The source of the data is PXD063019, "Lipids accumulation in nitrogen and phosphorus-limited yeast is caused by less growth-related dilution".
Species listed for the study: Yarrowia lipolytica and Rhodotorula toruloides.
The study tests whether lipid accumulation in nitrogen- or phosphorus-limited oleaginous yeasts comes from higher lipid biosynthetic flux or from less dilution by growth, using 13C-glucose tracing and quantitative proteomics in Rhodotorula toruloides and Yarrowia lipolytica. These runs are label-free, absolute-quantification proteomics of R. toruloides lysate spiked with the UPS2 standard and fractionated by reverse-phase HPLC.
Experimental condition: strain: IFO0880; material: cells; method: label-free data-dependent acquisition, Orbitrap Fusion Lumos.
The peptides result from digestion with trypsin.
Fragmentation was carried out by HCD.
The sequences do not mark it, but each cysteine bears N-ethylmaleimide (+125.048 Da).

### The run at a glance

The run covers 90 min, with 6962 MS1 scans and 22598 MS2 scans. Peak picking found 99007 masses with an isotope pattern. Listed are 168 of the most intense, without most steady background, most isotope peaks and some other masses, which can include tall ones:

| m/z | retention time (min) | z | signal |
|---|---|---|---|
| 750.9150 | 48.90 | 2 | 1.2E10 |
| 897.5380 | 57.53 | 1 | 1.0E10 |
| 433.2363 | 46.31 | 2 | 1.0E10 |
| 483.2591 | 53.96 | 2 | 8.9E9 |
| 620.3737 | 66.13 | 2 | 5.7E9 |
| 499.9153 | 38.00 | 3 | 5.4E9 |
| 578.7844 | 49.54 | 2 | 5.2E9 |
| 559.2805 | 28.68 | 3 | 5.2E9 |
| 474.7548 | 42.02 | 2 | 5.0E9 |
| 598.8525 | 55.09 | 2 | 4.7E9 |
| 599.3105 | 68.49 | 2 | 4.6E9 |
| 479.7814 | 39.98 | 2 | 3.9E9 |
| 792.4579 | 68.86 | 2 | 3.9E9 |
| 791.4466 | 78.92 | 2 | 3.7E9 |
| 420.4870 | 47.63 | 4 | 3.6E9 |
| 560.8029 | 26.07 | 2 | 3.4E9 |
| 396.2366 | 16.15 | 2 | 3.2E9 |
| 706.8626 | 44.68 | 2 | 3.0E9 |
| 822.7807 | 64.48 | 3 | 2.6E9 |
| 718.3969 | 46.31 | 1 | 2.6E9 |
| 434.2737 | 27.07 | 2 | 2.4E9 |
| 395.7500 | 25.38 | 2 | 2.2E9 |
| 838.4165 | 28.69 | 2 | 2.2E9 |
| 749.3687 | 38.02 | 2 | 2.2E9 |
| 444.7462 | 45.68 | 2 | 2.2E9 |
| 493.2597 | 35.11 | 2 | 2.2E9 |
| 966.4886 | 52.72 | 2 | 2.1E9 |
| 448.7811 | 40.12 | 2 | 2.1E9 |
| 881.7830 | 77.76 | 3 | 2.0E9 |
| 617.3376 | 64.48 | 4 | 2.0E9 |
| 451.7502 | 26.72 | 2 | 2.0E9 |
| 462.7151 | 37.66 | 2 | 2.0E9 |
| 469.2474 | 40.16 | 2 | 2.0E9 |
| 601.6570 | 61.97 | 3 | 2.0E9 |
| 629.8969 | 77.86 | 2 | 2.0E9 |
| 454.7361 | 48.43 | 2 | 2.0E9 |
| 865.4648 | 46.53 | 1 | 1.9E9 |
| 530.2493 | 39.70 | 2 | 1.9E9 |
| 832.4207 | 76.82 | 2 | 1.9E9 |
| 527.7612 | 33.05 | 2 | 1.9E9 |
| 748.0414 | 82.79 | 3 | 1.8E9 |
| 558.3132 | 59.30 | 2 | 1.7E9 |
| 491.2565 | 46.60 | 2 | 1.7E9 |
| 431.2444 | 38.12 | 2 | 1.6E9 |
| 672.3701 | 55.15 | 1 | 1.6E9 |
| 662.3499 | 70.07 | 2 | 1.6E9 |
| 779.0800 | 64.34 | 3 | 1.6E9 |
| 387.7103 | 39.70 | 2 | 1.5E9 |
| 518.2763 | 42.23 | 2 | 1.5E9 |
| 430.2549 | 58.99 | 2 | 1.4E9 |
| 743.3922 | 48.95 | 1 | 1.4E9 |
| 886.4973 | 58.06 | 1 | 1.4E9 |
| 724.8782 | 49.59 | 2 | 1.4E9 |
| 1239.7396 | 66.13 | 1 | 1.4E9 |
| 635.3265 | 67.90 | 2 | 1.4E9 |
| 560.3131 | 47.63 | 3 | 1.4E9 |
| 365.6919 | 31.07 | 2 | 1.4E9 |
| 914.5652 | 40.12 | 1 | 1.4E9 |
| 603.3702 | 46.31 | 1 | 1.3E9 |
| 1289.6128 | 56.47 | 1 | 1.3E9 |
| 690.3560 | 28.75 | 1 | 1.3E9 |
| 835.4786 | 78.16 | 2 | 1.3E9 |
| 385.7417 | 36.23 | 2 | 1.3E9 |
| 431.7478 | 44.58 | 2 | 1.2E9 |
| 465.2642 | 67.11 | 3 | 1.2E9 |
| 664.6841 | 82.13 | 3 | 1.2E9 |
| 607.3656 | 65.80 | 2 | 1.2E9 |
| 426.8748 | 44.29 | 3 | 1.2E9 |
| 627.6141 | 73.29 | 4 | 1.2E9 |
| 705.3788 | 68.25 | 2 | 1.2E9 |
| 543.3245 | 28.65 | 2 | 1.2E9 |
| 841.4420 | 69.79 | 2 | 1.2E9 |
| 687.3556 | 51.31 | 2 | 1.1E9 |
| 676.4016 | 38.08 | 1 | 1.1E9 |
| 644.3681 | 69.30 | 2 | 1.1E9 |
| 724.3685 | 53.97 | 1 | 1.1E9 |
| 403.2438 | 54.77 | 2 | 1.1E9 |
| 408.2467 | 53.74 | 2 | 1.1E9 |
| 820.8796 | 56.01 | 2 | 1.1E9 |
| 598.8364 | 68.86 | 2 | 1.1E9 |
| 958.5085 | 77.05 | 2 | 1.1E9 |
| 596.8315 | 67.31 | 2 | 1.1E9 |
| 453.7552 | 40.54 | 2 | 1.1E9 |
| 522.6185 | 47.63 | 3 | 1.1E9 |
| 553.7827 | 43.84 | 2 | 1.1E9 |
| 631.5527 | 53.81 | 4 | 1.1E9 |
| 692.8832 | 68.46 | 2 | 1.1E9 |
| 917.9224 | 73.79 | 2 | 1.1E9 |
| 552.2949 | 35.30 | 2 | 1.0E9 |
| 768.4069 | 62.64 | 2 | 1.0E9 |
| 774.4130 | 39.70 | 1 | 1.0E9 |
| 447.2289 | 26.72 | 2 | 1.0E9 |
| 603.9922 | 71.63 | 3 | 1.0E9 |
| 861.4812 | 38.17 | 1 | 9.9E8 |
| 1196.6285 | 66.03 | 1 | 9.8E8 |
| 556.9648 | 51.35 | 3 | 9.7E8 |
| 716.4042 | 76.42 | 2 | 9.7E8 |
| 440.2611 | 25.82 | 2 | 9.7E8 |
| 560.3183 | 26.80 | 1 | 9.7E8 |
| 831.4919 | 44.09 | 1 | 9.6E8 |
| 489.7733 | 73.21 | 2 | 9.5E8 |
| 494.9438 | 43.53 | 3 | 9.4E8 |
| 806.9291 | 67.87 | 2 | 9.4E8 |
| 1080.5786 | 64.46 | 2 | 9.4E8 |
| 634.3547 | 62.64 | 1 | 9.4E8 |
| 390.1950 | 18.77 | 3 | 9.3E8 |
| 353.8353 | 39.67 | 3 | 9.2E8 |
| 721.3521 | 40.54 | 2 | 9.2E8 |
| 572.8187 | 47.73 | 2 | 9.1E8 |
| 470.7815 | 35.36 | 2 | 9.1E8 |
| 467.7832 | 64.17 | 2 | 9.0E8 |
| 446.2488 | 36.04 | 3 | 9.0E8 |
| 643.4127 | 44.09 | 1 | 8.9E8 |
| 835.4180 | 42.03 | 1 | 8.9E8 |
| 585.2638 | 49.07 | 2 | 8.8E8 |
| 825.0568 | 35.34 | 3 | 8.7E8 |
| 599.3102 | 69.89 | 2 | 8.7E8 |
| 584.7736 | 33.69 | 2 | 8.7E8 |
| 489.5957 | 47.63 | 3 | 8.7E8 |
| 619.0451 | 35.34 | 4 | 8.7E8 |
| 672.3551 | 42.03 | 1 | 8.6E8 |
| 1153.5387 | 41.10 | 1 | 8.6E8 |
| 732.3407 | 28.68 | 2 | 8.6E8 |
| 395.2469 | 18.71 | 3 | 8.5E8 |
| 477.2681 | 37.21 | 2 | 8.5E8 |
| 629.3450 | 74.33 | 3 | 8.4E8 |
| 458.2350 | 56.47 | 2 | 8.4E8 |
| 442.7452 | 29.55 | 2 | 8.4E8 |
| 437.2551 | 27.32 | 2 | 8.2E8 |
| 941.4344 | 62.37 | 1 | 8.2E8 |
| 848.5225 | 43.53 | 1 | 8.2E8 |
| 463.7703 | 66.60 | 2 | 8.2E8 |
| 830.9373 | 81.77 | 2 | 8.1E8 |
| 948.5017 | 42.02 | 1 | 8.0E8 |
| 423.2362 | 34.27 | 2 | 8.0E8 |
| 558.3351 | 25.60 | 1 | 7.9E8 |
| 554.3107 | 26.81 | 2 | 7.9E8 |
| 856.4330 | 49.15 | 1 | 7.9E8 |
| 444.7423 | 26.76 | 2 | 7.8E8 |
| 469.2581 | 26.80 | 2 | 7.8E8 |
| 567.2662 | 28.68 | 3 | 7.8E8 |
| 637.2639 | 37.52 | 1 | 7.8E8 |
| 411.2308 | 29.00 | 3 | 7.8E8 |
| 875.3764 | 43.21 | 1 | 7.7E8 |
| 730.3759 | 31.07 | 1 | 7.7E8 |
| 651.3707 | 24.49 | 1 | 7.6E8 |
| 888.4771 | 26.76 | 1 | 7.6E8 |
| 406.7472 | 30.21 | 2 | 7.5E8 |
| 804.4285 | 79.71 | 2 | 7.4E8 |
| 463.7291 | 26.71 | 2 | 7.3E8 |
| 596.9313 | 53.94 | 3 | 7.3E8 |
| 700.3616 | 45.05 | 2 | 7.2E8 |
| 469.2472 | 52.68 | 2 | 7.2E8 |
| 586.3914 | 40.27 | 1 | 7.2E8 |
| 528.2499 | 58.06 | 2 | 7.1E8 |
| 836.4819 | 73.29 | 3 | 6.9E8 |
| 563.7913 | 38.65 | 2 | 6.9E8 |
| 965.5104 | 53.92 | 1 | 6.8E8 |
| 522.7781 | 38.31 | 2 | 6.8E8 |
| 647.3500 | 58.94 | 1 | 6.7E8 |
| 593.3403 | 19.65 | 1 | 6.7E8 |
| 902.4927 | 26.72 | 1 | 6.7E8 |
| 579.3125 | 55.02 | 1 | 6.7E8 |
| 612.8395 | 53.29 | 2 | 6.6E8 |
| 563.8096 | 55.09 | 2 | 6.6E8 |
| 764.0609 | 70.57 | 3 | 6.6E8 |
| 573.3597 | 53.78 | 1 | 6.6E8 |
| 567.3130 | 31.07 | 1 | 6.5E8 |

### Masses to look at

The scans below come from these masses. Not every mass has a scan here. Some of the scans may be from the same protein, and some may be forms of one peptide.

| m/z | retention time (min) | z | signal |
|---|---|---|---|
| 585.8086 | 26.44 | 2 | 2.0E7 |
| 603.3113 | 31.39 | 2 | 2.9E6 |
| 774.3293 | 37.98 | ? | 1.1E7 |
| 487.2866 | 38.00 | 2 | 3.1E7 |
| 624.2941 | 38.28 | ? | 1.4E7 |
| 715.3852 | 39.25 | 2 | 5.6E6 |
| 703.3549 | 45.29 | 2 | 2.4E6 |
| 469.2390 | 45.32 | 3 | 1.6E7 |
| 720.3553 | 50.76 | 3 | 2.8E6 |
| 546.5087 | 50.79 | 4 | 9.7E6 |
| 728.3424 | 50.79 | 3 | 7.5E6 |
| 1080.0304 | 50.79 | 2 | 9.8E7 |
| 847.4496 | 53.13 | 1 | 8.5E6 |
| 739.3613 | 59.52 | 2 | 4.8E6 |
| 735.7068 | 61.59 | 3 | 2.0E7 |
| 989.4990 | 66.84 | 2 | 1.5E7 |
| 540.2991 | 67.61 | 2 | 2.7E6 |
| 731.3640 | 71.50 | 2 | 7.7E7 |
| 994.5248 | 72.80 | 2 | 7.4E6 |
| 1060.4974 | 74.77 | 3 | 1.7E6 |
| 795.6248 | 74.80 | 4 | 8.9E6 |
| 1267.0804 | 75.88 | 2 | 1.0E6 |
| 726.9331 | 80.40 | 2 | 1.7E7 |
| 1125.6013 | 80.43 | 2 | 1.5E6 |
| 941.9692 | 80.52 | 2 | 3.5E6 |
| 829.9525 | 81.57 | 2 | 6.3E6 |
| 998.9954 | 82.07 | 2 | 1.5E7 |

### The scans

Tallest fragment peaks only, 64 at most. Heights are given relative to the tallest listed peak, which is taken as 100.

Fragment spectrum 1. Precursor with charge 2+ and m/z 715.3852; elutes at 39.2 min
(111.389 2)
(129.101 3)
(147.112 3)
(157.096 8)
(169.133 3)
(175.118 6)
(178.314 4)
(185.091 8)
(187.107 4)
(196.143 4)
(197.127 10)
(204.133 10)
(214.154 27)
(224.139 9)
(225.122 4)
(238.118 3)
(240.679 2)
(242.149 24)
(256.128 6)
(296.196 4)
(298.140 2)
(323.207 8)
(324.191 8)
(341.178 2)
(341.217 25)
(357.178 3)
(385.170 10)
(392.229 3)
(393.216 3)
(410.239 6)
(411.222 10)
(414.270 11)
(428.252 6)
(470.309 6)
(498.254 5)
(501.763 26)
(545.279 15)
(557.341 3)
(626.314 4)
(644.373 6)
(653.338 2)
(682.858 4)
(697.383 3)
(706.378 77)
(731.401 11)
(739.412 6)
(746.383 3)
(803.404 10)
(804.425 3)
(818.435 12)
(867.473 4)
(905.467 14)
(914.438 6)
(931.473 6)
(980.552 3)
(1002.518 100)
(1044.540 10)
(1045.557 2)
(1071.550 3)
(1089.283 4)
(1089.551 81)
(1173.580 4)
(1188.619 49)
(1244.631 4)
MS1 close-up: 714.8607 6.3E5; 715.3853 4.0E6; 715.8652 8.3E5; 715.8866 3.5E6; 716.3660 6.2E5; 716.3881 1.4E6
Fragment assignments: 175.118 y1 +R | 470.309 y4 +PVV | 557.341 y5 +S | 644.373 y6 +S | 731.401 y7 +S | 818.435 y8 +S | 905.467 y9 +S | 1002.518 y10 +P | 501.763 y10++ | 1089.551 y11 +S | 545.279 y11++ | 1188.619 y12 +V | 242.149 b2 +QL | 341.217 b3 +V | 428.252 b4 +S | 1071.550 y11-H2O | 224.139 b2-H2O | 225.122 b2-NH3 | 323.207 b3-H2O | 324.191 b3-NH3 | 410.239 b4-H2O | 411.222 b4-NH3 | 214.154 a2 | 706.378 precursor-H2O++ | 157.096 internal SP-CO | 169.133 internal PV-CO | 185.091 internal SP | 187.107 internal VS | 197.127 internal PV | 296.196 internal PVV
Peptide: QLVSPSSSSSPVVR
Match probability: 99%
From: RHTO0S03e05864g1_1 (RHTO0S_03e05864g, A0A061AM36)

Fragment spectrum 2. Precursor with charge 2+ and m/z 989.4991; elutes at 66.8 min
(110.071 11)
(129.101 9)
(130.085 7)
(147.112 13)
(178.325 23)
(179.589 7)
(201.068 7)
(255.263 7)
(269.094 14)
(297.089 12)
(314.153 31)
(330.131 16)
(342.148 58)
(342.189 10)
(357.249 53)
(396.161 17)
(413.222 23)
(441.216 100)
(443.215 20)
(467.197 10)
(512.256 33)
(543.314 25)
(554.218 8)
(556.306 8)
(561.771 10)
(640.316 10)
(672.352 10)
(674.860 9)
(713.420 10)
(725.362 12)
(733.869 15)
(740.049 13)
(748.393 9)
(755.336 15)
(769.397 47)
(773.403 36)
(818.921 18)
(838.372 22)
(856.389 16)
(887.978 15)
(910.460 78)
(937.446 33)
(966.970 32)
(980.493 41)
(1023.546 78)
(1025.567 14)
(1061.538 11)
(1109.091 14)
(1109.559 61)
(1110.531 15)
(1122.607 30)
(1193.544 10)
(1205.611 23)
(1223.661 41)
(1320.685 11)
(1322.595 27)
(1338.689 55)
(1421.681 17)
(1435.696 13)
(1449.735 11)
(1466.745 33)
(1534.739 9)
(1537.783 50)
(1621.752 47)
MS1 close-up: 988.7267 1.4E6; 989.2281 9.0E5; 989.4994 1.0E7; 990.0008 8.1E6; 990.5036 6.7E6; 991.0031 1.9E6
Fragment assignments: none
Peptide: no peptide assigned

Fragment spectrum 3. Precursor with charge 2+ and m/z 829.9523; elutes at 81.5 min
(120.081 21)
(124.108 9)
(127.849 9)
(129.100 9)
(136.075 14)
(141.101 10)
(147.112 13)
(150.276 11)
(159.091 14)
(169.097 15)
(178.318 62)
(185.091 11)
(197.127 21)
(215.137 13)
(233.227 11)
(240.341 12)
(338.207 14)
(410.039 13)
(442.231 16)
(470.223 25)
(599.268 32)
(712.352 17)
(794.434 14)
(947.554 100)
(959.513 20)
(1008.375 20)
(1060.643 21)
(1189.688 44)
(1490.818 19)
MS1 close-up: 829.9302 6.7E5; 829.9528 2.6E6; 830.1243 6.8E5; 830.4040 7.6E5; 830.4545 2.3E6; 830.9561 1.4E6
Fragment assignments: 147.112 y1 +K | 947.554 y8 | 1060.643 y9 +I | 1189.688 y10 +E | 1490.818 y13 +SDV | 794.434 y14++ +P | 169.097 b2 +AP | 470.223 b5 +SDV | 599.268 b6 +E | 712.352 b7 +I | 141.101 a2 | 442.231 a5 | 185.091 internal PS | 197.127 internal TL-H2O | 215.137 internal TL | 136.075 imm. Y
Peptide: APSDVEIPYVTLLNK
Match probability: 90%
From: Pseudouridine synthase (AAT19DRAFT_14436, A0A2T0ABM9)

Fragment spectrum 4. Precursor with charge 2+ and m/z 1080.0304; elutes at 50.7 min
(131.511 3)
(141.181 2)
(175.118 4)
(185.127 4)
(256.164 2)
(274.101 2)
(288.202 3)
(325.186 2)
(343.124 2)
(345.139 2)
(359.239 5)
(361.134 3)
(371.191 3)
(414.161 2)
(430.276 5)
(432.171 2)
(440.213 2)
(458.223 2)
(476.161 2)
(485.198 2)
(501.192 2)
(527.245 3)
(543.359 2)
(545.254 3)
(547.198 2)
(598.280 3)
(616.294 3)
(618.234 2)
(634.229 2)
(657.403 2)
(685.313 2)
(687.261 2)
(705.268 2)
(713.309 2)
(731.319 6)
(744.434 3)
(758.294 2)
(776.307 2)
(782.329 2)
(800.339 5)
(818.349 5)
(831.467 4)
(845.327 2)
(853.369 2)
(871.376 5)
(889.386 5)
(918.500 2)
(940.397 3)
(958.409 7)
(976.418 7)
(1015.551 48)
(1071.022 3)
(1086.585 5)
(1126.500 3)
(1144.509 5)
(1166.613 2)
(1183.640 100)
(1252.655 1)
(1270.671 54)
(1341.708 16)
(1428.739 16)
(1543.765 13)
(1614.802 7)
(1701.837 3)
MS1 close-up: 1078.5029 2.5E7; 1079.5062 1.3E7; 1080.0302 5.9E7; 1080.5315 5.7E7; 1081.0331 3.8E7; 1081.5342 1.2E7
Fragment assignments: 175.118 y1 +R | 288.202 y2 +L | 359.239 y3 +A | 430.276 y4 +A | 543.359 y5 +L | 657.403 y6 +N | 744.434 y7 +S | 831.467 y8 +S | 918.500 y9 +S | 1015.551 y10 +P | 1086.585 y11 +A | 1183.640 y12 +P | 1270.671 y13 +S | 1341.708 y14 +A | 1428.739 y15 +S | 1543.765 y16 +D | 1614.802 y17 +A | 1701.837 y18 +S | 185.127 b2 +LA | 256.164 b3 +A | 371.191 b4 +D | 458.223 b5 +S | 545.254 b6 +S | 616.294 b7 +A | 731.319 b8 +D | 818.349 b9 +S | 889.386 b10 +A | 976.418 b11 +S | 1144.509 b13 +PA | 1166.613 y12-NH3 | 1252.655 y13-H2O | 440.213 b5-H2O | 527.245 b6-H2O | 598.280 b7-H2O | 713.309 b8-H2O | 800.339 b9-H2O | 871.376 b10-H2O | 958.409 b11-H2O | 1126.500 b13-H2O | 1071.022 precursor-H2O++ | 274.101 internal ADS | 345.139 internal AADS | 361.134 internal ADSS
Peptide: LAADSSADSASPAPSSSNLAALR
Match probability: 99%
From: BY PROTMAP: gi|647398855|emb|CDR43090.1| RHTO0S07e08196g1_1 [Rhodosporidium toruloides] (FGENESH: predicted gene_7.271, A0A0K3CHQ9)

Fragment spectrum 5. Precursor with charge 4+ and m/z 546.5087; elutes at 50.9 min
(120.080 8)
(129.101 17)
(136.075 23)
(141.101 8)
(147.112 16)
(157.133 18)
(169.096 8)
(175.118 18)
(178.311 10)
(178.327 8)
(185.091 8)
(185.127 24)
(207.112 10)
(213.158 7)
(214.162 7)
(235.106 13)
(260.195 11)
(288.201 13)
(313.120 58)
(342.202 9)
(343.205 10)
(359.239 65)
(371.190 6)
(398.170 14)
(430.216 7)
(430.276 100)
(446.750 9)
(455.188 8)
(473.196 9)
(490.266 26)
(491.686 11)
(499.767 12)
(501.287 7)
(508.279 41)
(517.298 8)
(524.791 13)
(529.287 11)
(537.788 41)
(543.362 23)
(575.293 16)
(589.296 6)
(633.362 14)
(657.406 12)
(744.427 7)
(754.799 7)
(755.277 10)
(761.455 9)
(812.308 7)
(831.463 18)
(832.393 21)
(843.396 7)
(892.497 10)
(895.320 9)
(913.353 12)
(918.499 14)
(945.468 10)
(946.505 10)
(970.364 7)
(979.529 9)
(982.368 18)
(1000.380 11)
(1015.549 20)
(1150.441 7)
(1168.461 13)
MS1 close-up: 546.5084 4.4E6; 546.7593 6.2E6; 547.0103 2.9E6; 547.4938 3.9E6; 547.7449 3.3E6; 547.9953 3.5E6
Against scan 4, the neutral mass is about 23.96 Da heavier. The peaks in common include that scan's y3, y4, y5, y6, y7, y8, y9 and y10. Moved by the same mass: that scan's b8 to 755.277, b10 to 913.353, b11 to 1000.380, b13 to 1168.461.
Fragment assignments: 175.118 y1 +R | 288.201 y2 +L | 359.239 y3 +A | 430.276 y4 +A | 543.362 y5 +L | 657.406 y6 +N | 744.427 y7 +S | 831.463 y8 +S | 918.499 y9 +S | 1015.549 y10 +P | 508.279 y10++ | 185.127 b2 +LA | 371.190 b4 +AD | 755.277 b8 | 913.353 b10 +SA | 1000.380 b11 +S | 1168.461 b13 +PA | 499.767 y10-NH3++ | 895.320 b10-H2O | 982.368 b11-H2O | 1150.441 b13-H2O | 157.133 a2 | 141.101 internal PA-CO | 169.096 internal PA | 185.091 internal SP | 473.196 internal PSSSN
Peptide: LAADSSADSASPAPSSSNLAALR, carrying an aluminium ion in place of three protons (+23.958 Da) at an undetermined site
Match probability: 90%
From: BY PROTMAP: gi|647398855|emb|CDR43090.1| RHTO0S07e08196g1_1 [Rhodosporidium toruloides] (FGENESH: predicted gene_7.271, A0A0K3CHQ9)

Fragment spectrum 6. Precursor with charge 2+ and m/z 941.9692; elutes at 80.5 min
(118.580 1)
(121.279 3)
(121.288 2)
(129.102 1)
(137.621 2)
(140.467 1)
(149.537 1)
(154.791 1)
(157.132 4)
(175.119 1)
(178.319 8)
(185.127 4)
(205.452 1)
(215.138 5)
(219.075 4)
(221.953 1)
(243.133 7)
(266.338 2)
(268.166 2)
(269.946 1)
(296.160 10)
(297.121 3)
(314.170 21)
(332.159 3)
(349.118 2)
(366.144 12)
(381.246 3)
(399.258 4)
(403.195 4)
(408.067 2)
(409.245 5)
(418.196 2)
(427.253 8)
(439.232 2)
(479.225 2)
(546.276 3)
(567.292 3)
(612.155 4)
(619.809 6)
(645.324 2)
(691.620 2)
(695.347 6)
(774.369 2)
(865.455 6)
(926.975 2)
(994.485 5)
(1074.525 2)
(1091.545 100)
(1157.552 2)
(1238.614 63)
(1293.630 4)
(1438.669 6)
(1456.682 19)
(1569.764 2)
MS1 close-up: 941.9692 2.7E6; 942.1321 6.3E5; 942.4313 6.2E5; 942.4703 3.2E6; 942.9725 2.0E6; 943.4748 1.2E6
Fragment assignments: 175.119 y1 +R | 439.232 y3 +YT | 567.292 y4 +Q | 695.347 y5 +Q | 865.455 y7 +GI | 994.485 y8 +E | 1091.545 y9 +P | 546.276 y9++ | 1238.614 y10 +F | 619.809 y10++ | 1456.682 y11 +W[+31.9898] | 1569.764 y12 +L | 243.133 b2 +EI | 314.170 b3 +A | 427.253 b4 +L | 645.324 b5 +W[+31.9898] | 1074.525 y9-NH3 | 1438.669 y11-H2O | 296.160 b3-H2O | 409.245 b4-H2O | 215.138 a2 | 399.258 a4 | 157.132 internal IA-CO | 185.127 internal IA | 332.159 internal LW[+31.9898] | 366.144 internal W[+31.9898]F | 403.195 internal ALW[+31.9898] | 479.225 internal LW[+31.9898]F
Peptide: EIALW[+31.9898]FPEGIQQYTR
Match probability: 90%
From: Nucleoside diphosphate kinase (FGENESH: predicted gene_7.522, A0A0K3CM94)

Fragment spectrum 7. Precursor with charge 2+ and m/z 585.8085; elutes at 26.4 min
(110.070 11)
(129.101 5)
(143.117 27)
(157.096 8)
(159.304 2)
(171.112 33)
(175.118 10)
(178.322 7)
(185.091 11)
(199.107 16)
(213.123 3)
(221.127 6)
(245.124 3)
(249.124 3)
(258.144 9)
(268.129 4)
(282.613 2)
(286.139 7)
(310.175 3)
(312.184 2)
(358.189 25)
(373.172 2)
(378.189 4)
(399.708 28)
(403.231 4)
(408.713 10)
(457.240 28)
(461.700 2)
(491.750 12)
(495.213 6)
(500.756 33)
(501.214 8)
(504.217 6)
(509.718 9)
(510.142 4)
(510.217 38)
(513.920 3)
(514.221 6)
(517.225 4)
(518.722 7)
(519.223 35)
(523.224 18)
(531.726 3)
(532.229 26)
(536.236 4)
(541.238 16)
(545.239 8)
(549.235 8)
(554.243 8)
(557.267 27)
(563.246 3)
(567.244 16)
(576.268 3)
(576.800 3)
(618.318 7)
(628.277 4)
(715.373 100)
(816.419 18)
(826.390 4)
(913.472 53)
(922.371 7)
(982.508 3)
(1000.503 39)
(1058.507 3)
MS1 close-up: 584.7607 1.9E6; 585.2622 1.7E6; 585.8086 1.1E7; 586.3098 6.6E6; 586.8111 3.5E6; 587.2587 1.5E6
Fragment assignments: 175.118 y1 +R | 403.231 y3 +VE | 618.318 y5 +SQ | 715.373 y6 +P | 358.189 y6++ | 816.419 y7 +T | 408.713 y7++ | 913.472 y8 +P | 457.240 y8++ | 1000.503 y9 +S | 500.756 y9++ | 171.112 b2 +AV | 258.144 b3 +S | 399.708 y7-H2O++ | 491.750 y9-H2O++ | 143.117 a2 | 576.800 precursor-H2O++ | 157.096 internal SP-CO | 185.091 internal SP | 199.107 internal PT | 268.129 internal SPT-H2O | 286.139 internal SPT
Peptide: AVSPTPSQVER
Match probability: 99%
From: Cell polarity protein (FGENESH: predicted gene_9.219, A0A0K3CK10)

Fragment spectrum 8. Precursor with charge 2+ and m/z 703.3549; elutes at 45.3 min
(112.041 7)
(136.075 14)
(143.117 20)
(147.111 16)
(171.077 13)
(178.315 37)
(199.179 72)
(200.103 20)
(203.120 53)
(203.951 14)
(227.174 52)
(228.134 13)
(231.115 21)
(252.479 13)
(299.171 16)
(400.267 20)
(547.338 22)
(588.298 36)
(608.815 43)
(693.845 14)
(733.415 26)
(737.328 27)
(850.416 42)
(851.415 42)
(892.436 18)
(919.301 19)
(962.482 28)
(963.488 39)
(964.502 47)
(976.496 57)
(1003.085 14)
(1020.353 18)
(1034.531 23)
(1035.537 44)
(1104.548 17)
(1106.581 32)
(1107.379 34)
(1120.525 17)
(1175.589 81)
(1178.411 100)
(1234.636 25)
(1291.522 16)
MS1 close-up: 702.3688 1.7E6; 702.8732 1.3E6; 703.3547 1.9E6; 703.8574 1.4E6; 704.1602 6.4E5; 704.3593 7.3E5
Fragment assignments: 147.111 y1 +K | 400.267 y3 +PR | 547.338 y4 +F | 733.415 y5 +W | 976.496 y7 +NE | 1104.548 y8 +Q | 1175.589 y9 +A | 588.298 y9++ | 231.115 b2 +MV | 203.120 a2 | 299.171 internal VAQ
Peptide: MVAQNEWFPRK
Match probability: 99%
From: RHTO0S03e05864g1_1 (RHTO0S_03e05864g, A0A061AM36)

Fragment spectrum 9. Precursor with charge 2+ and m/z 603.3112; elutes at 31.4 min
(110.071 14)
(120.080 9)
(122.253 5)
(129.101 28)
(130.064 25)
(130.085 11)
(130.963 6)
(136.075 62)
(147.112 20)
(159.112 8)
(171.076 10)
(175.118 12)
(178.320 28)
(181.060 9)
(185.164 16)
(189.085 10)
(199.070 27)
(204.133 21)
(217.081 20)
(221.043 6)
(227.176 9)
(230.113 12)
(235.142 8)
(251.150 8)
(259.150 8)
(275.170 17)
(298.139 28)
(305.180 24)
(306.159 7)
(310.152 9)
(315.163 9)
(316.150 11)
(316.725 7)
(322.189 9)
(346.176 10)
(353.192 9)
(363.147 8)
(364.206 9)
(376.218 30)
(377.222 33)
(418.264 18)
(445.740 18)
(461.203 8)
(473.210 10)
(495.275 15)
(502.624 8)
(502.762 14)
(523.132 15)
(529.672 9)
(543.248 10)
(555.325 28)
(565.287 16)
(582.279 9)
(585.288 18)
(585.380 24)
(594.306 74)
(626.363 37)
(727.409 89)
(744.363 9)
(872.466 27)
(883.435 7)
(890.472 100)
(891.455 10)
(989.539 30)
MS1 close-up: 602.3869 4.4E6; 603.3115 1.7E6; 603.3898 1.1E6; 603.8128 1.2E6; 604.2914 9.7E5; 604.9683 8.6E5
Fragment assignments: 147.112 y1 +K | 204.133 y2 +G | 305.180 y3 +T | 418.264 y4 +L | 555.325 y5 +H | 626.363 y6 +A | 727.409 y7 +T | 364.206 y7++ | 890.472 y8 +Y | 445.740 y8++ | 989.539 y9 +V | 495.275 y9++ | 217.081 b2 +ES | 316.150 b3 +V | 129.101 y1-H2O | 130.085 y1-NH3 | 872.466 y8-H2O | 199.070 b2-H2O | 298.139 b3-H2O | 461.203 b4-H2O | 883.435 b8-H2O | 189.085 a2 | 594.306 precursor-H2O++ | 251.150 internal HL | 310.152 internal TAH | 322.189 internal AHL | 473.210 internal YTAH | 110.071 imm. H | 136.075 imm. Y
Peptide: ESVYTAHLTGK
Match probability: 99%
From: BY PROTMAP: gi|647398855|emb|CDR43090.1| RHTO0S07e08196g1_1 [Rhodosporidium toruloides] (FGENESH: predicted gene_7.271, A0A0K3CHQ9)

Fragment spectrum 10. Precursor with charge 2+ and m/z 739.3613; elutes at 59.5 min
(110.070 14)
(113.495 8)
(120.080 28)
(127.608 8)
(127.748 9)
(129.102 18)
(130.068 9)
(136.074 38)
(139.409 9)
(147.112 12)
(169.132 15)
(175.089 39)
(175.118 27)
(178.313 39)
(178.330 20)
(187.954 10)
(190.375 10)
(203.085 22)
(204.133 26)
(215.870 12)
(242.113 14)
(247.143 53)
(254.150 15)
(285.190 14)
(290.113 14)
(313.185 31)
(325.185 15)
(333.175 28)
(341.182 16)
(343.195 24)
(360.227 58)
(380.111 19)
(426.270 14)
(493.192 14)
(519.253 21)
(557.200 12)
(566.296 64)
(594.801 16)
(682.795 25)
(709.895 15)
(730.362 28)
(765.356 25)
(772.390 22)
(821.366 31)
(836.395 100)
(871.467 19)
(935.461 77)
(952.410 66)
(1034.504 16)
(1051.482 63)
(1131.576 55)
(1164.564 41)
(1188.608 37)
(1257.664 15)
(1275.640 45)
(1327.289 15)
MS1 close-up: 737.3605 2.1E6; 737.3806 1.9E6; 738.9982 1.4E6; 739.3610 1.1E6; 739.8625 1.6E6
Fragment assignments: 147.112 y1 +K | 204.133 y2 +G | 333.175 y3 +E | 519.253 y4 +W | 765.356 y6 +M[+15.9949]V | 836.395 y7 +A | 935.461 y8 +V | 1131.576 y10 +PV | 566.296 y10++ | 1188.608 y11 +G | 594.801 y11++ | 1275.640 y12 +S | 203.085 b2 +MA | 290.113 b3 +S | 129.102 y1-H2O | 772.390 y7-CH4SO | 871.467 y8-CH4SO | 175.089 a2 | 730.362 precursor-H2O++ | 242.113 internal SGP | 254.150 internal GPV | 341.182 internal SGPV
Peptide: MASGPVVAM[+15.9949]VWEGK
Match probability: 98%
From: Nucleoside diphosphate kinase (FGENESH: predicted gene_7.522, A0A0K3CM94)

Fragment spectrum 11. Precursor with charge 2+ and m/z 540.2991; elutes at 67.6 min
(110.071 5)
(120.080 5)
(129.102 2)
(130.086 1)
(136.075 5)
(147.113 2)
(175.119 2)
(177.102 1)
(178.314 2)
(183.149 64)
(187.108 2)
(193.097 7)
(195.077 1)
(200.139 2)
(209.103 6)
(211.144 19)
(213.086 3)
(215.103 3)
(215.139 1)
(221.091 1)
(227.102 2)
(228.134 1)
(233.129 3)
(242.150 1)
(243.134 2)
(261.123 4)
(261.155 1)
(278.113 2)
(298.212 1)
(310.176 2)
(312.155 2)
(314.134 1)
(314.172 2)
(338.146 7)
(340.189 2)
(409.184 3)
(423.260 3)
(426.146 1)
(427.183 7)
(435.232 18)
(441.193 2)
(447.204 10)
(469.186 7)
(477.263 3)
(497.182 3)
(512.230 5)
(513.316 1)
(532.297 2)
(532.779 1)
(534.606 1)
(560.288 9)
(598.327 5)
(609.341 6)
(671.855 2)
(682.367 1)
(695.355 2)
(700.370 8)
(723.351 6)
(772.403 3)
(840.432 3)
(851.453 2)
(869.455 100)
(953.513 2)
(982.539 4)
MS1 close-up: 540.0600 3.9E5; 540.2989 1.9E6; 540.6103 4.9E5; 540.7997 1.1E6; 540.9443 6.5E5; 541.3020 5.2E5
Fragment assignments: 147.113 y1 +K | 310.176 y2 +Y | 423.260 y3 +L | 609.341 y4 +W | 772.403 y5 +Y | 869.455 y6 +P | 435.232 y6++ | 982.539 y7 +I | 211.144 b2 +PI | 129.102 y1-H2O | 130.086 y1-NH3 | 183.149 a2 | 233.129 internal PY-CO | 261.123 internal PY | 447.204 internal PYW | 560.288 internal IPYW | 723.351 internal PYWLY | 136.075 imm. Y
Peptide: PIPYWLYK
Match probability: 99%
From: BY PROTMAP: gi|647398855|emb|CDR43090.1| RHTO0S07e08196g1_1 [Rhodosporidium toruloides] (FGENESH: predicted gene_7.271, A0A0K3CHQ9)

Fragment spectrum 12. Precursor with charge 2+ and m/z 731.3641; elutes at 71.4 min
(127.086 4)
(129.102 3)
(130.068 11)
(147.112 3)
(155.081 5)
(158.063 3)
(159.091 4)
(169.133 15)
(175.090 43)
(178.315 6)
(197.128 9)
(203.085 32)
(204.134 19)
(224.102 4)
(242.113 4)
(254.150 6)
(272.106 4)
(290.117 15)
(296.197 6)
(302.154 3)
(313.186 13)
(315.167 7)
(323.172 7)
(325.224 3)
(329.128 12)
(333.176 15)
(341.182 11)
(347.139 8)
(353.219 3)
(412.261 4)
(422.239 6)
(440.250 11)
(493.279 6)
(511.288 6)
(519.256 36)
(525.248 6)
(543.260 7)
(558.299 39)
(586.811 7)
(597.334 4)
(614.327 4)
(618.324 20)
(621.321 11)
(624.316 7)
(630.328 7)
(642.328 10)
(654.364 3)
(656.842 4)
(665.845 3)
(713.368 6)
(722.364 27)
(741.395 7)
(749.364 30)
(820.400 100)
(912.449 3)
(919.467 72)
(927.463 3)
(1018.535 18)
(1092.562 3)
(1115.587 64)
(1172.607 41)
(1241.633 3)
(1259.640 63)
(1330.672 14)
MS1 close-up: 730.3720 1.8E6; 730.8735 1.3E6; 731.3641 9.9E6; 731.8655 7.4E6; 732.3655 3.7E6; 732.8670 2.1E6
Relative to scan 10, this peptide measures about 15.99 Da lighter. The peaks in common include that scan's b2, b3, y1, y2, y3 and y4. Moved by the same mass, divided by the ion's charge: that scan's y6 to 749.364, y7 to 820.400, y8 to 919.467, y10 to 1115.587, y10++ to 558.299.
Fragment assignments: 147.112 y1 +K | 204.134 y2 +G | 333.176 y3 +E | 519.256 y4 +W | 618.324 y5 +V | 749.364 y6 +M | 820.400 y7 +A | 919.467 y8 +V | 1018.535 y9 +V | 1115.587 y10 +P | 558.299 y10++ | 1172.607 y11 +G | 586.811 y11++ | 1259.640 y12 +S | 630.328 y12++ | 1330.672 y13 +A | 665.845 y13++ | 203.085 b2 +MA | 290.117 b3 +S | 347.139 b4 +G | 543.260 b6 +PV | 642.328 b7 +V | 713.368 b8 +A | 129.102 y1-H2O | 315.167 y3-H2O | 1241.633 y12-H2O | 621.321 y12-H2O++ | 656.842 y13-H2O++ | 272.106 b3-H2O | 329.128 b4-H2O | 525.248 b6-H2O | 624.316 b7-H2O | 175.090 a2 | 722.364 precursor-H2O++ | 127.086 internal GP-CO | 155.081 internal GP | 169.133 internal PV-CO | 197.128 internal PV | 224.102 internal SGP-H2O | 242.113 internal SGP | 254.150 internal GPV | 296.197 internal PVV | 302.154 internal VAM | 341.182 internal SGPV | 353.219 internal GPVV | 159.091 imm. W
Peptide: MASGPVVAMVWEGK
Match probability: 99%
From: Nucleoside diphosphate kinase (FGENESH: predicted gene_7.522, A0A0K3CM94)

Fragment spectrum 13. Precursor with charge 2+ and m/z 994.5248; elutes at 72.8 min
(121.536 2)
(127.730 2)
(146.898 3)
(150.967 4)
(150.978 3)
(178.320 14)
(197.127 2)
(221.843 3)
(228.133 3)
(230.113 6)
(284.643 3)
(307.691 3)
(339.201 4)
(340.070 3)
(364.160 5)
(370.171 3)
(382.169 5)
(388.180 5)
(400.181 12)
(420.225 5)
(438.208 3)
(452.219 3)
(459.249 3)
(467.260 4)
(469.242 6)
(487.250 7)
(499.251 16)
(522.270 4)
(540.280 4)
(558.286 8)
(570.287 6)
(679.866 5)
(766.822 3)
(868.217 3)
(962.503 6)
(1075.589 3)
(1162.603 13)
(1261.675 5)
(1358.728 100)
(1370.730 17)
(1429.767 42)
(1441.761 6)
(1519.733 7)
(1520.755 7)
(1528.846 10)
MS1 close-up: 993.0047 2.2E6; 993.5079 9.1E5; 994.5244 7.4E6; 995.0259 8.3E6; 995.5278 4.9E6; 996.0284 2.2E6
Fragment assignments: none
Peptide: unknown

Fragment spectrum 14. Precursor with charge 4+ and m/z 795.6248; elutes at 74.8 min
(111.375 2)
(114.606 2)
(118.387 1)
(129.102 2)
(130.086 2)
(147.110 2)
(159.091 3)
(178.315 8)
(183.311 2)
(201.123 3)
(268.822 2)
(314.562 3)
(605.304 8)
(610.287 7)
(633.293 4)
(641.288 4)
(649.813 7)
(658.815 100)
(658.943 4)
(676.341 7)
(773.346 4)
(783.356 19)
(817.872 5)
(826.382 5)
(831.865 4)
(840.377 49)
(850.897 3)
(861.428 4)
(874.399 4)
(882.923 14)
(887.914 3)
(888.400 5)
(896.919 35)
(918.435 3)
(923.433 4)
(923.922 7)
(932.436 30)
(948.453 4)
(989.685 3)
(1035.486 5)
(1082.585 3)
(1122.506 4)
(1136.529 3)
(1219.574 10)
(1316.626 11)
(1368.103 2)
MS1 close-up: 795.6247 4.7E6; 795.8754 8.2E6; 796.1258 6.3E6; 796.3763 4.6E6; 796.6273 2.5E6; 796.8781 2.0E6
Fragment assignments: 147.110 y1 +K | 605.304 y6 | 676.341 y7 +A | 861.428 y9 +GQ | 948.453 y10 +S | 1035.486 y11 +S | 1219.574 y13 +PS | 610.287 y13++ | 1316.626 y14 +P | 658.815 y14++ | 1136.529 b9 | 633.293 b10++ +E | 783.356 b12++ +WN | 840.377 b13++ +N | 896.919 b14++ +L | 932.436 b15++ +A | 129.102 y1-H2O | 130.086 y1-NH3 | 649.813 y14-H2O++ | 831.865 b13-NH3++ | 887.914 b14-H2O++ | 888.400 b14-NH3++ | 923.433 b15-H2O++ | 923.922 b15-NH3++ | 159.091 imm. W
Peptide: YLDLHELHDEWNNLAPPSSSGQASAGGWK
Match probability: 99%
From: BY PROTMAP: gi|647398855|emb|CDR43090.1| RHTO0S07e08196g1_1 [Rhodosporidium toruloides] (FGENESH: predicted gene_7.271, A0A0K3CHQ9)

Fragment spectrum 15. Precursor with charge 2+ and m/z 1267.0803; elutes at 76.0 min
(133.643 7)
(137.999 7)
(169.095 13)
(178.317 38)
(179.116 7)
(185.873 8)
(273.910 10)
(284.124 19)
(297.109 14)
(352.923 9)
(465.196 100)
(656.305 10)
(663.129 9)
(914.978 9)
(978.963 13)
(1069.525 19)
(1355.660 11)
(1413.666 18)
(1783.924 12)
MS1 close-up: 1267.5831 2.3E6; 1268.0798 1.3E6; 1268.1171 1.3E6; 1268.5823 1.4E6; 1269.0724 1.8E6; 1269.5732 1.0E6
Fragment assignments: none
Peptide: unidentified

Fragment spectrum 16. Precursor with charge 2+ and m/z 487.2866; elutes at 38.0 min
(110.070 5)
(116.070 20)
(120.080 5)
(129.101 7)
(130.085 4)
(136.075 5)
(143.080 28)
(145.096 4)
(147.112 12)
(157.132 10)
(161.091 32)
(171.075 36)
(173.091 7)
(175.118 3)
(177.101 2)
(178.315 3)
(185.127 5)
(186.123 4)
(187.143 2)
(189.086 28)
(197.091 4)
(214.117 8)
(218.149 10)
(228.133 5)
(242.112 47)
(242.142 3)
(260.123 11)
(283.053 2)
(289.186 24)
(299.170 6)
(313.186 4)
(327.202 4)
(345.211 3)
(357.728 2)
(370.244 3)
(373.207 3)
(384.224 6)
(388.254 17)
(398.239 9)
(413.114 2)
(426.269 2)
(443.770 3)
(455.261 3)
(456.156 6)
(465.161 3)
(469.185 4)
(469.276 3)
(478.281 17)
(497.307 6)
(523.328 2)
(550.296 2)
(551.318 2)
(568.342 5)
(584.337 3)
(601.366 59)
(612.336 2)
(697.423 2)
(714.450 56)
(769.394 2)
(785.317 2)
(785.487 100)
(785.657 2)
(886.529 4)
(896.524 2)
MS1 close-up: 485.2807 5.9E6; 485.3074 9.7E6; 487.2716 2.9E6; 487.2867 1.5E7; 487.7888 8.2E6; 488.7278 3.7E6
Fragment assignments: 147.112 y1 +K | 218.149 y2 +A | 289.186 y3 +A | 388.254 y4 +V | 601.366 y6 +NV | 714.450 y7 +L | 357.728 y7++ | 785.487 y8 +A | 886.529 y9 +T | 443.770 y9++ | 189.086 b2 +ST | 260.123 b3 +A | 373.207 b4 +L | 129.101 y1-H2O | 130.085 y1-NH3 | 370.244 y4-H2O | 584.337 y6-NH3 | 697.423 y7-NH3 | 171.075 b2-H2O | 242.112 b3-H2O | 161.091 a2 | 345.211 a4 | 478.281 precursor-H2O++ | 143.080 internal AA | 145.096 internal TA-CO | 157.132 internal AL-CO | 173.091 internal TA | 185.127 internal AL | 186.123 internal NV-CO | 214.117 internal NV | 228.133 internal LN | 299.170 internal ALN | 313.186 internal NVV | 327.202 internal LNV | 384.224 internal NVVA | 398.239 internal ALNV | 426.269 internal LNVV
Peptide: STALNVVAAK
Match probability: 99%
From: Cysteine synthase 1 (AAT19DRAFT_12031, A0A2T0AF42)

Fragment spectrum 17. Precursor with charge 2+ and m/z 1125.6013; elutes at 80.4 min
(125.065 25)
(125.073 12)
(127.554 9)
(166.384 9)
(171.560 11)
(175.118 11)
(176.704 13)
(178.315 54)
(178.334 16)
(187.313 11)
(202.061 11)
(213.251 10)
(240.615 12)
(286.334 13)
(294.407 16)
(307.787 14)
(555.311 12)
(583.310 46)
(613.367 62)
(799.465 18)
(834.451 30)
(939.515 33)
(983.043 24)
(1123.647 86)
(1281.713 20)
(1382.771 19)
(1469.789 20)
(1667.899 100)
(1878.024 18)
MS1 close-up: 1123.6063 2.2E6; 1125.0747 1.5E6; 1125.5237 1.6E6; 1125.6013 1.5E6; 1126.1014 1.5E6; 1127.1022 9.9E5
Fragment assignments: 175.118 y1 +R | 613.367 y5 | 799.465 y7 +SV | 1123.647 y10 +PNL | 1281.713 y12 +SA | 1382.771 y13 +T | 1469.789 y14 +S | 1667.899 y16 +PT | 834.451 y16++ | 1878.024 y18 +PL | 939.515 y18++ | 983.043 y19++ +S | 583.310 b6 | 555.311 a6
Peptide: SPTSPLPTSTSAPNLSVPILDR
Match probability: 90%
From: LIM zinc-binding domain-containing protein (AAT19DRAFT_15862, A0A2T0A509)

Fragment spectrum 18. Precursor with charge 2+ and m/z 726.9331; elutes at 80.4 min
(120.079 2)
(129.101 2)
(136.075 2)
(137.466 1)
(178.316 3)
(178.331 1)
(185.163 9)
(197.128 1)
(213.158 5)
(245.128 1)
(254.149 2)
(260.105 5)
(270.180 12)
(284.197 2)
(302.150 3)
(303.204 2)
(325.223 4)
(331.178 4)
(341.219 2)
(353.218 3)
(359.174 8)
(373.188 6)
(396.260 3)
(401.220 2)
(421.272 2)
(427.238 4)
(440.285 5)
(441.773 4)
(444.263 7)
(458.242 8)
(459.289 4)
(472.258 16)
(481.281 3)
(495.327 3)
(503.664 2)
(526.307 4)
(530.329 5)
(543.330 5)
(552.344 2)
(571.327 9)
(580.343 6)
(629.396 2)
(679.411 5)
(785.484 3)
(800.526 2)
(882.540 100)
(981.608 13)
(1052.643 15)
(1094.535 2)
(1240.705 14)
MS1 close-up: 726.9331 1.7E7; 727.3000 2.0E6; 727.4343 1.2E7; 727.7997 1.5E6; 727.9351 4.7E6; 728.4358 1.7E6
Fragment assignments: 303.204 y3 +VGK | 459.289 y5 +GV | 530.329 y6 +A | 629.396 y7 +V | 785.484 y9 +GV | 882.540 y10 +P | 441.773 y10++ | 981.608 y11 +V | 1052.643 y12 +A | 1240.705 y14 +GM | 213.158 b2 +VL | 270.180 b3 +G | 401.220 b4 +M | 472.258 b5 +A | 571.327 b6 +V | 129.101 y1-H2O | 185.163 a2 | 444.263 a5 | 543.330 a6 | 197.128 internal VP | 254.149 internal VPG | 260.105 internal GMA | 302.150 internal LGM | 353.218 internal VPGV | 359.174 internal GMAV | 373.188 internal LGMA
Peptide: VLGMAVPGVVAGVVGK
Match probability: 99%
From: BY PROTMAP: gi|472586270|gb|EMS23798.1| integral membrane protein [Rhodosporidium toruloides NP11] gi|647397644|emb|CDR40853.1| RHTO0S05e07954g1_1 [Rhodosporidium toruloides] (FGENESH: predicted gene_12.188, A0A0K3CN97)

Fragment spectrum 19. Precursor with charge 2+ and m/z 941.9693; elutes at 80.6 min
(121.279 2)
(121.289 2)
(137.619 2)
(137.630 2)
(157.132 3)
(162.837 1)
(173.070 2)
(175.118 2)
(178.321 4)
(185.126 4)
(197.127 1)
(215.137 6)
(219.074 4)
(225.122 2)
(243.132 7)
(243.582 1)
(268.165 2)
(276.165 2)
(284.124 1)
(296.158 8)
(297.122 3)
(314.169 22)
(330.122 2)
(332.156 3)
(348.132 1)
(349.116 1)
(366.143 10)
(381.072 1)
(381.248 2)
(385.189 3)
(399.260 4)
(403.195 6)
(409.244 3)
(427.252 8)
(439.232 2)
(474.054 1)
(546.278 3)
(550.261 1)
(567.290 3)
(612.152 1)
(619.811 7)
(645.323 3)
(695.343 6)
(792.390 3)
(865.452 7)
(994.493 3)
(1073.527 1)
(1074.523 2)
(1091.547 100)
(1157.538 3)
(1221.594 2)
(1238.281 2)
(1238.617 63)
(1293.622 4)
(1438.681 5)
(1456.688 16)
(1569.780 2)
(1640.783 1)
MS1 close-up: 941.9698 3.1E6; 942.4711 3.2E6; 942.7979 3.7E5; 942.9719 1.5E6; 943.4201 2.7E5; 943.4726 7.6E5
The same precursor as scan 6 and at about the same time. Recurring here: that scan's y7, y8, y9, y9++, y10, y10++, y11 and y12.
Fragment assignments: 175.118 y1 +R | 276.165 y2 +T | 439.232 y3 +Y | 567.290 y4 +Q | 695.343 y5 +Q | 865.452 y7 +GI | 994.493 y8 +E | 1091.547 y9 +P | 546.278 y9++ | 1238.617 y10 +F | 619.811 y10++ | 1456.688 y11 +W[+31.9898] | 1569.780 y12 +L | 1640.783 y13 +A | 243.132 b2 +EI | 314.169 b3 +A | 427.252 b4 +L | 645.323 b5 +W[+31.9898] | 792.390 b6 +F | 550.261 y4-NH3 | 1073.527 y9-H2O | 1074.523 y9-NH3 | 1221.594 y10-NH3 | 1438.681 y11-H2O | 225.122 b2-H2O | 296.158 b3-H2O | 409.244 b4-H2O | 215.137 a2 | 399.260 a4 | 157.132 internal IA-CO | 185.126 internal IA | 284.124 internal PEG | 366.143 internal W[+31.9898]F | 403.195 internal ALW[+31.9898]
Peptide: EIALW[+31.9898]FPEGIQQYTR
Match probability: 90%
From: Nucleoside diphosphate kinase (FGENESH: predicted gene_7.522, A0A0K3CM94)

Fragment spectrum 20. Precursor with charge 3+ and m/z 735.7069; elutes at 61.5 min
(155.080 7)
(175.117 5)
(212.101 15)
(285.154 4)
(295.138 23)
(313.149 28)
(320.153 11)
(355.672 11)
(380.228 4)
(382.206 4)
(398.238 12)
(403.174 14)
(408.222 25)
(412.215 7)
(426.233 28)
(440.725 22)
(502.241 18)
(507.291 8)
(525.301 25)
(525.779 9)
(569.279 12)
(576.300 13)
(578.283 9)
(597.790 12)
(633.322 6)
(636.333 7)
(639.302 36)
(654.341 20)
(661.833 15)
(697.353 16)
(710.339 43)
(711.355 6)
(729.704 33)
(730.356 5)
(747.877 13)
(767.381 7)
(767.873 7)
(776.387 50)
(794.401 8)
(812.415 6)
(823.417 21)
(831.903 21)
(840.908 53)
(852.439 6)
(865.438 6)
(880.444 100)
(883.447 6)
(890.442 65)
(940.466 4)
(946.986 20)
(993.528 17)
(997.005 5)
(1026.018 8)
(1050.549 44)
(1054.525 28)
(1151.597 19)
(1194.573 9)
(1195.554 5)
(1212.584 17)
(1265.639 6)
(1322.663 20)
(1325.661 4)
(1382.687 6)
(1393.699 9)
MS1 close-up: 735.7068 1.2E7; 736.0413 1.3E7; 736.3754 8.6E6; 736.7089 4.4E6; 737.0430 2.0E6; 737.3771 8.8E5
Fragment assignments: 175.117 y1 +R | 403.174 y2 +C | 502.241 y3 +V | 639.302 y4 +H | 320.153 y4++ | 710.339 y5 +A | 355.672 y5++ | 823.417 y6 +L | 412.215 y6++ | 880.444 y7 +G | 440.725 y7++ | 993.528 y8 +I | 1050.549 y9 +G | 525.779 y9++ | 1151.597 y10 +T | 576.300 y10++ | 1265.639 y11 +N | 633.322 y11++ | 1322.663 y12 +G | 661.833 y12++ | 1393.699 y13 +A | 697.353 y13++ | 747.877 y14++ +T | 776.387 y15++ +G | 840.908 y16++ +E | 890.442 y17++ +V | 946.986 y18++ +I | 1026.018 y20++ +GT | 155.080 b2 +PG | 212.101 b3 +G | 313.149 b4 +T | 426.233 b5 +I | 525.301 b6 +V | 654.341 b7 +E | 812.415 b9 +GT | 883.447 b10 +A | 940.466 b11 +G | 1054.525 b12 +N | 1212.584 b14 +TG | 1325.661 b15 +I | 1382.687 b16 +G | 852.439 b19++ +LAH | 767.381 y15-H2O++ | 767.873 y15-NH3++ | 831.903 y16-H2O++ | 295.138 b4-H2O | 408.222 b5-H2O | 507.291 b6-H2O | 636.333 b7-H2O | 794.401 b9-H2O | 865.438 b10-H2O | 1194.573 b14-H2O | 1195.554 b14-NH3 | 285.154 a4 | 398.238 a5 | 729.704 precursor-H2O+++
Peptide: PGGTIVEGTAGNTGIGLAHVCR
Match probability: 99%
From: Cysteine synthase 1 (AAT19DRAFT_12031, A0A2T0AF42)

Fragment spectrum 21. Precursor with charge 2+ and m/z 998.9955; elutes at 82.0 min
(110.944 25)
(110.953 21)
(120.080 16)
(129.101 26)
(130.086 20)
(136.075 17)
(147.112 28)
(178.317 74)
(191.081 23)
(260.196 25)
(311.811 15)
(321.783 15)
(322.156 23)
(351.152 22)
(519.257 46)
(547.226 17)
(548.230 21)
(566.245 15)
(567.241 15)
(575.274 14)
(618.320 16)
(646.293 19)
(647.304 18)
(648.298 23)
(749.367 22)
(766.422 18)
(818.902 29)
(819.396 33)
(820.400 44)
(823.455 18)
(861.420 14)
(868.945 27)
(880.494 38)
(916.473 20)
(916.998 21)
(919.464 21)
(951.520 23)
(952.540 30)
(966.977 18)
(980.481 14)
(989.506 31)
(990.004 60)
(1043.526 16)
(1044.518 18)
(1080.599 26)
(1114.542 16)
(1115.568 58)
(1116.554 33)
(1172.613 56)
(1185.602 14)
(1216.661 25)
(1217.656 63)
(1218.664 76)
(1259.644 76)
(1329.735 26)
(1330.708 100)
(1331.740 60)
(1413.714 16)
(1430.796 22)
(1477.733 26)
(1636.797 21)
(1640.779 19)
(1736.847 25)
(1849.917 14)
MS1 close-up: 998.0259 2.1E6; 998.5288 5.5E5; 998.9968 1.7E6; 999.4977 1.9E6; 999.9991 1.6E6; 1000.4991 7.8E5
Against scan 12, this peptide measures about 535.26 Da heavier. Recurring here: that scan's y1, y4, y5, y6, y7, y8, y11 and y12.
Fragment assignments: 147.112 y1 +K | 519.257 y4 +WEG | 618.320 y5 +V | 749.367 y6 +M | 820.400 y7 +A | 919.464 y8 +V | 1172.613 y11 +GPV | 1259.644 y12 +S | 1330.708 y13 +A | 1477.733 y14 +M[+15.9949] | 1640.779 y15 +Y | 129.101 y1-H2O | 130.086 y1-NH3 | 1413.714 y14-CH4SO | 990.004 precursor-H2O++ | 136.075 imm. Y
Peptide: GLVSYM[+15.9949]ASGPVVAMVWEGK
Match probability: 99%
From: Nucleoside diphosphate kinase (FGENESH: predicted gene_7.522, A0A0K3CM94)

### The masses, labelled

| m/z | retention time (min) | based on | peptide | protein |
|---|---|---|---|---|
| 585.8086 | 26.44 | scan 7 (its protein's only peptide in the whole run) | AVSPTPSQVER | Cell polarity protein (A0A0K3CK10) (rests on one peptide) |
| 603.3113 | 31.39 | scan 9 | ESVYTAHLTGK | BY PROTMAP: gi|647398855|emb|CDR43090.1| RHTO0S07e08196g1_1 [Rhodosporidium toruloides] (A0A0K3CHQ9) |
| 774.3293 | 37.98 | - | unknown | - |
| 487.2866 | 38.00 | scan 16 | STALNVVAAK | Cysteine synthase 1 (A0A2T0AF42) |
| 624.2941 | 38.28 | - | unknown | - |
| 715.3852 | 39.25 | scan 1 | QLVSPSSSSSPVVR | RHTO0S03e05864g1_1 (A0A061AM36) |
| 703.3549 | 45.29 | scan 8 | MVAQNEWFPRK | RHTO0S03e05864g1_1 (A0A061AM36) |
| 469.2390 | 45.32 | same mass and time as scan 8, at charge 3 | MVAQNEWFPRK | RHTO0S03e05864g1_1 (A0A061AM36) |
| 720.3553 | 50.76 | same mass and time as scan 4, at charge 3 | LAADSSADSASPAPSSSNLAALR | BY PROTMAP: gi|647398855|emb|CDR43090.1| RHTO0S07e08196g1_1 [Rhodosporidium toruloides] (A0A0K3CHQ9) |
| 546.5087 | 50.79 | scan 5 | LAADSSADSASPAPSSSNLAALR with an aluminium ion in place of three protons (+23.958 Da); the site is not settled | BY PROTMAP: gi|647398855|emb|CDR43090.1| RHTO0S07e08196g1_1 [Rhodosporidium toruloides] (A0A0K3CHQ9) |
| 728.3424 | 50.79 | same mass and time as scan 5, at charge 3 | LAADSSADSASPAPSSSNLAALR with an aluminium ion in place of three protons (+23.958 Da); the site is not settled | BY PROTMAP: gi|647398855|emb|CDR43090.1| RHTO0S07e08196g1_1 [Rhodosporidium toruloides] (A0A0K3CHQ9) |
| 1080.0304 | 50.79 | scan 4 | LAADSSADSASPAPSSSNLAALR | BY PROTMAP: gi|647398855|emb|CDR43090.1| RHTO0S07e08196g1_1 [Rhodosporidium toruloides] (A0A0K3CHQ9) |
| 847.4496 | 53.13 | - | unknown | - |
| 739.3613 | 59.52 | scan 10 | MASGPVVAM[+15.9949]VWEGK | Nucleoside diphosphate kinase (A0A0K3CM94) |
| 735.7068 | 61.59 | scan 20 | PGGTIVEGTAGNTGIGLAHVCR | Cysteine synthase 1 (A0A2T0AF42) |
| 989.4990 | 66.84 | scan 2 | unknown | - |
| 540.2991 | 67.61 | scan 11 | PIPYWLYK | BY PROTMAP: gi|647398855|emb|CDR43090.1| RHTO0S07e08196g1_1 [Rhodosporidium toruloides] (A0A0K3CHQ9) |
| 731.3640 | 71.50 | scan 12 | MASGPVVAMVWEGK | Nucleoside diphosphate kinase (A0A0K3CM94) |
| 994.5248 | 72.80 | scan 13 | unknown | - |
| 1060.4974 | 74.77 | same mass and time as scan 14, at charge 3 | YLDLHELHDEWNNLAPPSSSGQASAGGWK | BY PROTMAP: gi|647398855|emb|CDR43090.1| RHTO0S07e08196g1_1 [Rhodosporidium toruloides] (A0A0K3CHQ9) |
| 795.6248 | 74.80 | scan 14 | YLDLHELHDEWNNLAPPSSSGQASAGGWK | BY PROTMAP: gi|647398855|emb|CDR43090.1| RHTO0S07e08196g1_1 [Rhodosporidium toruloides] (A0A0K3CHQ9) |
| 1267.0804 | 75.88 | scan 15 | unknown | - |
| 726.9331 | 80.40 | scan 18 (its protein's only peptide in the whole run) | VLGMAVPGVVAGVVGK | BY PROTMAP: gi|472586270|gb|EMS23798.1| integral membrane protein [Rhodosporidium toruloides NP11] gi|647397644|emb|CDR40853.1| RHTO0S05e07954g1_1 [Rhodosporidium toruloides] (A0A0K3CN97) (rests on one peptide) |
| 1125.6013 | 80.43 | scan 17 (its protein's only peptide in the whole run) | SPTSPLPTSTSAPNLSVPILDR | LIM zinc-binding domain-containing protein (A0A2T0A509) (rests on one peptide) |
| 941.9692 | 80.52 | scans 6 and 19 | EIALW[+31.9898]FPEGIQQYTR | Nucleoside diphosphate kinase (A0A0K3CM94) |
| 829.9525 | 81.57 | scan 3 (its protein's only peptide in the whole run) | APSDVEIPYVTLLNK | Pseudouridine synthase (A0A2T0ABM9) (rests on one peptide) |
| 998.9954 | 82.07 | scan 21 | GLVSYM[+15.9949]ASGPVVAMVWEGK | Nucleoside diphosphate kinase (A0A0K3CM94) |

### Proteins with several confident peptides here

- Scans 1 and 8: 2 peptides of RHTO0S03e05864g1_1 (RHTO0S_03e05864g, A0A061AM36). These scans cover residues 43-56 and 341-351 of its 1078 residues.
- Scans 4, 5, 9, 11 and 14: 4 peptides of BY PROTMAP: gi|647398855|emb|CDR43090.1| RHTO0S07e08196g1_1 [Rhodosporidium toruloides] (FGENESH: predicted gene_7.271, A0A0K3CHQ9). These scans cover residues 146-174, 275-285, 294-316 and 423-430 of its 533 residues.
- Scans 6, 10, 12, 19 and 21: 3 peptides of Nucleoside diphosphate kinase (FGENESH: predicted gene_7.522, A0A0K3CM94). These scans cover residues 60-78 and 126-140 of its 149 residues.
- Scans 16 and 20: 2 peptides of Cysteine synthase 1 (AAT19DRAFT_12031, A0A2T0AF42). These scans cover residues 108-129 and 326-335 of its 388 residues.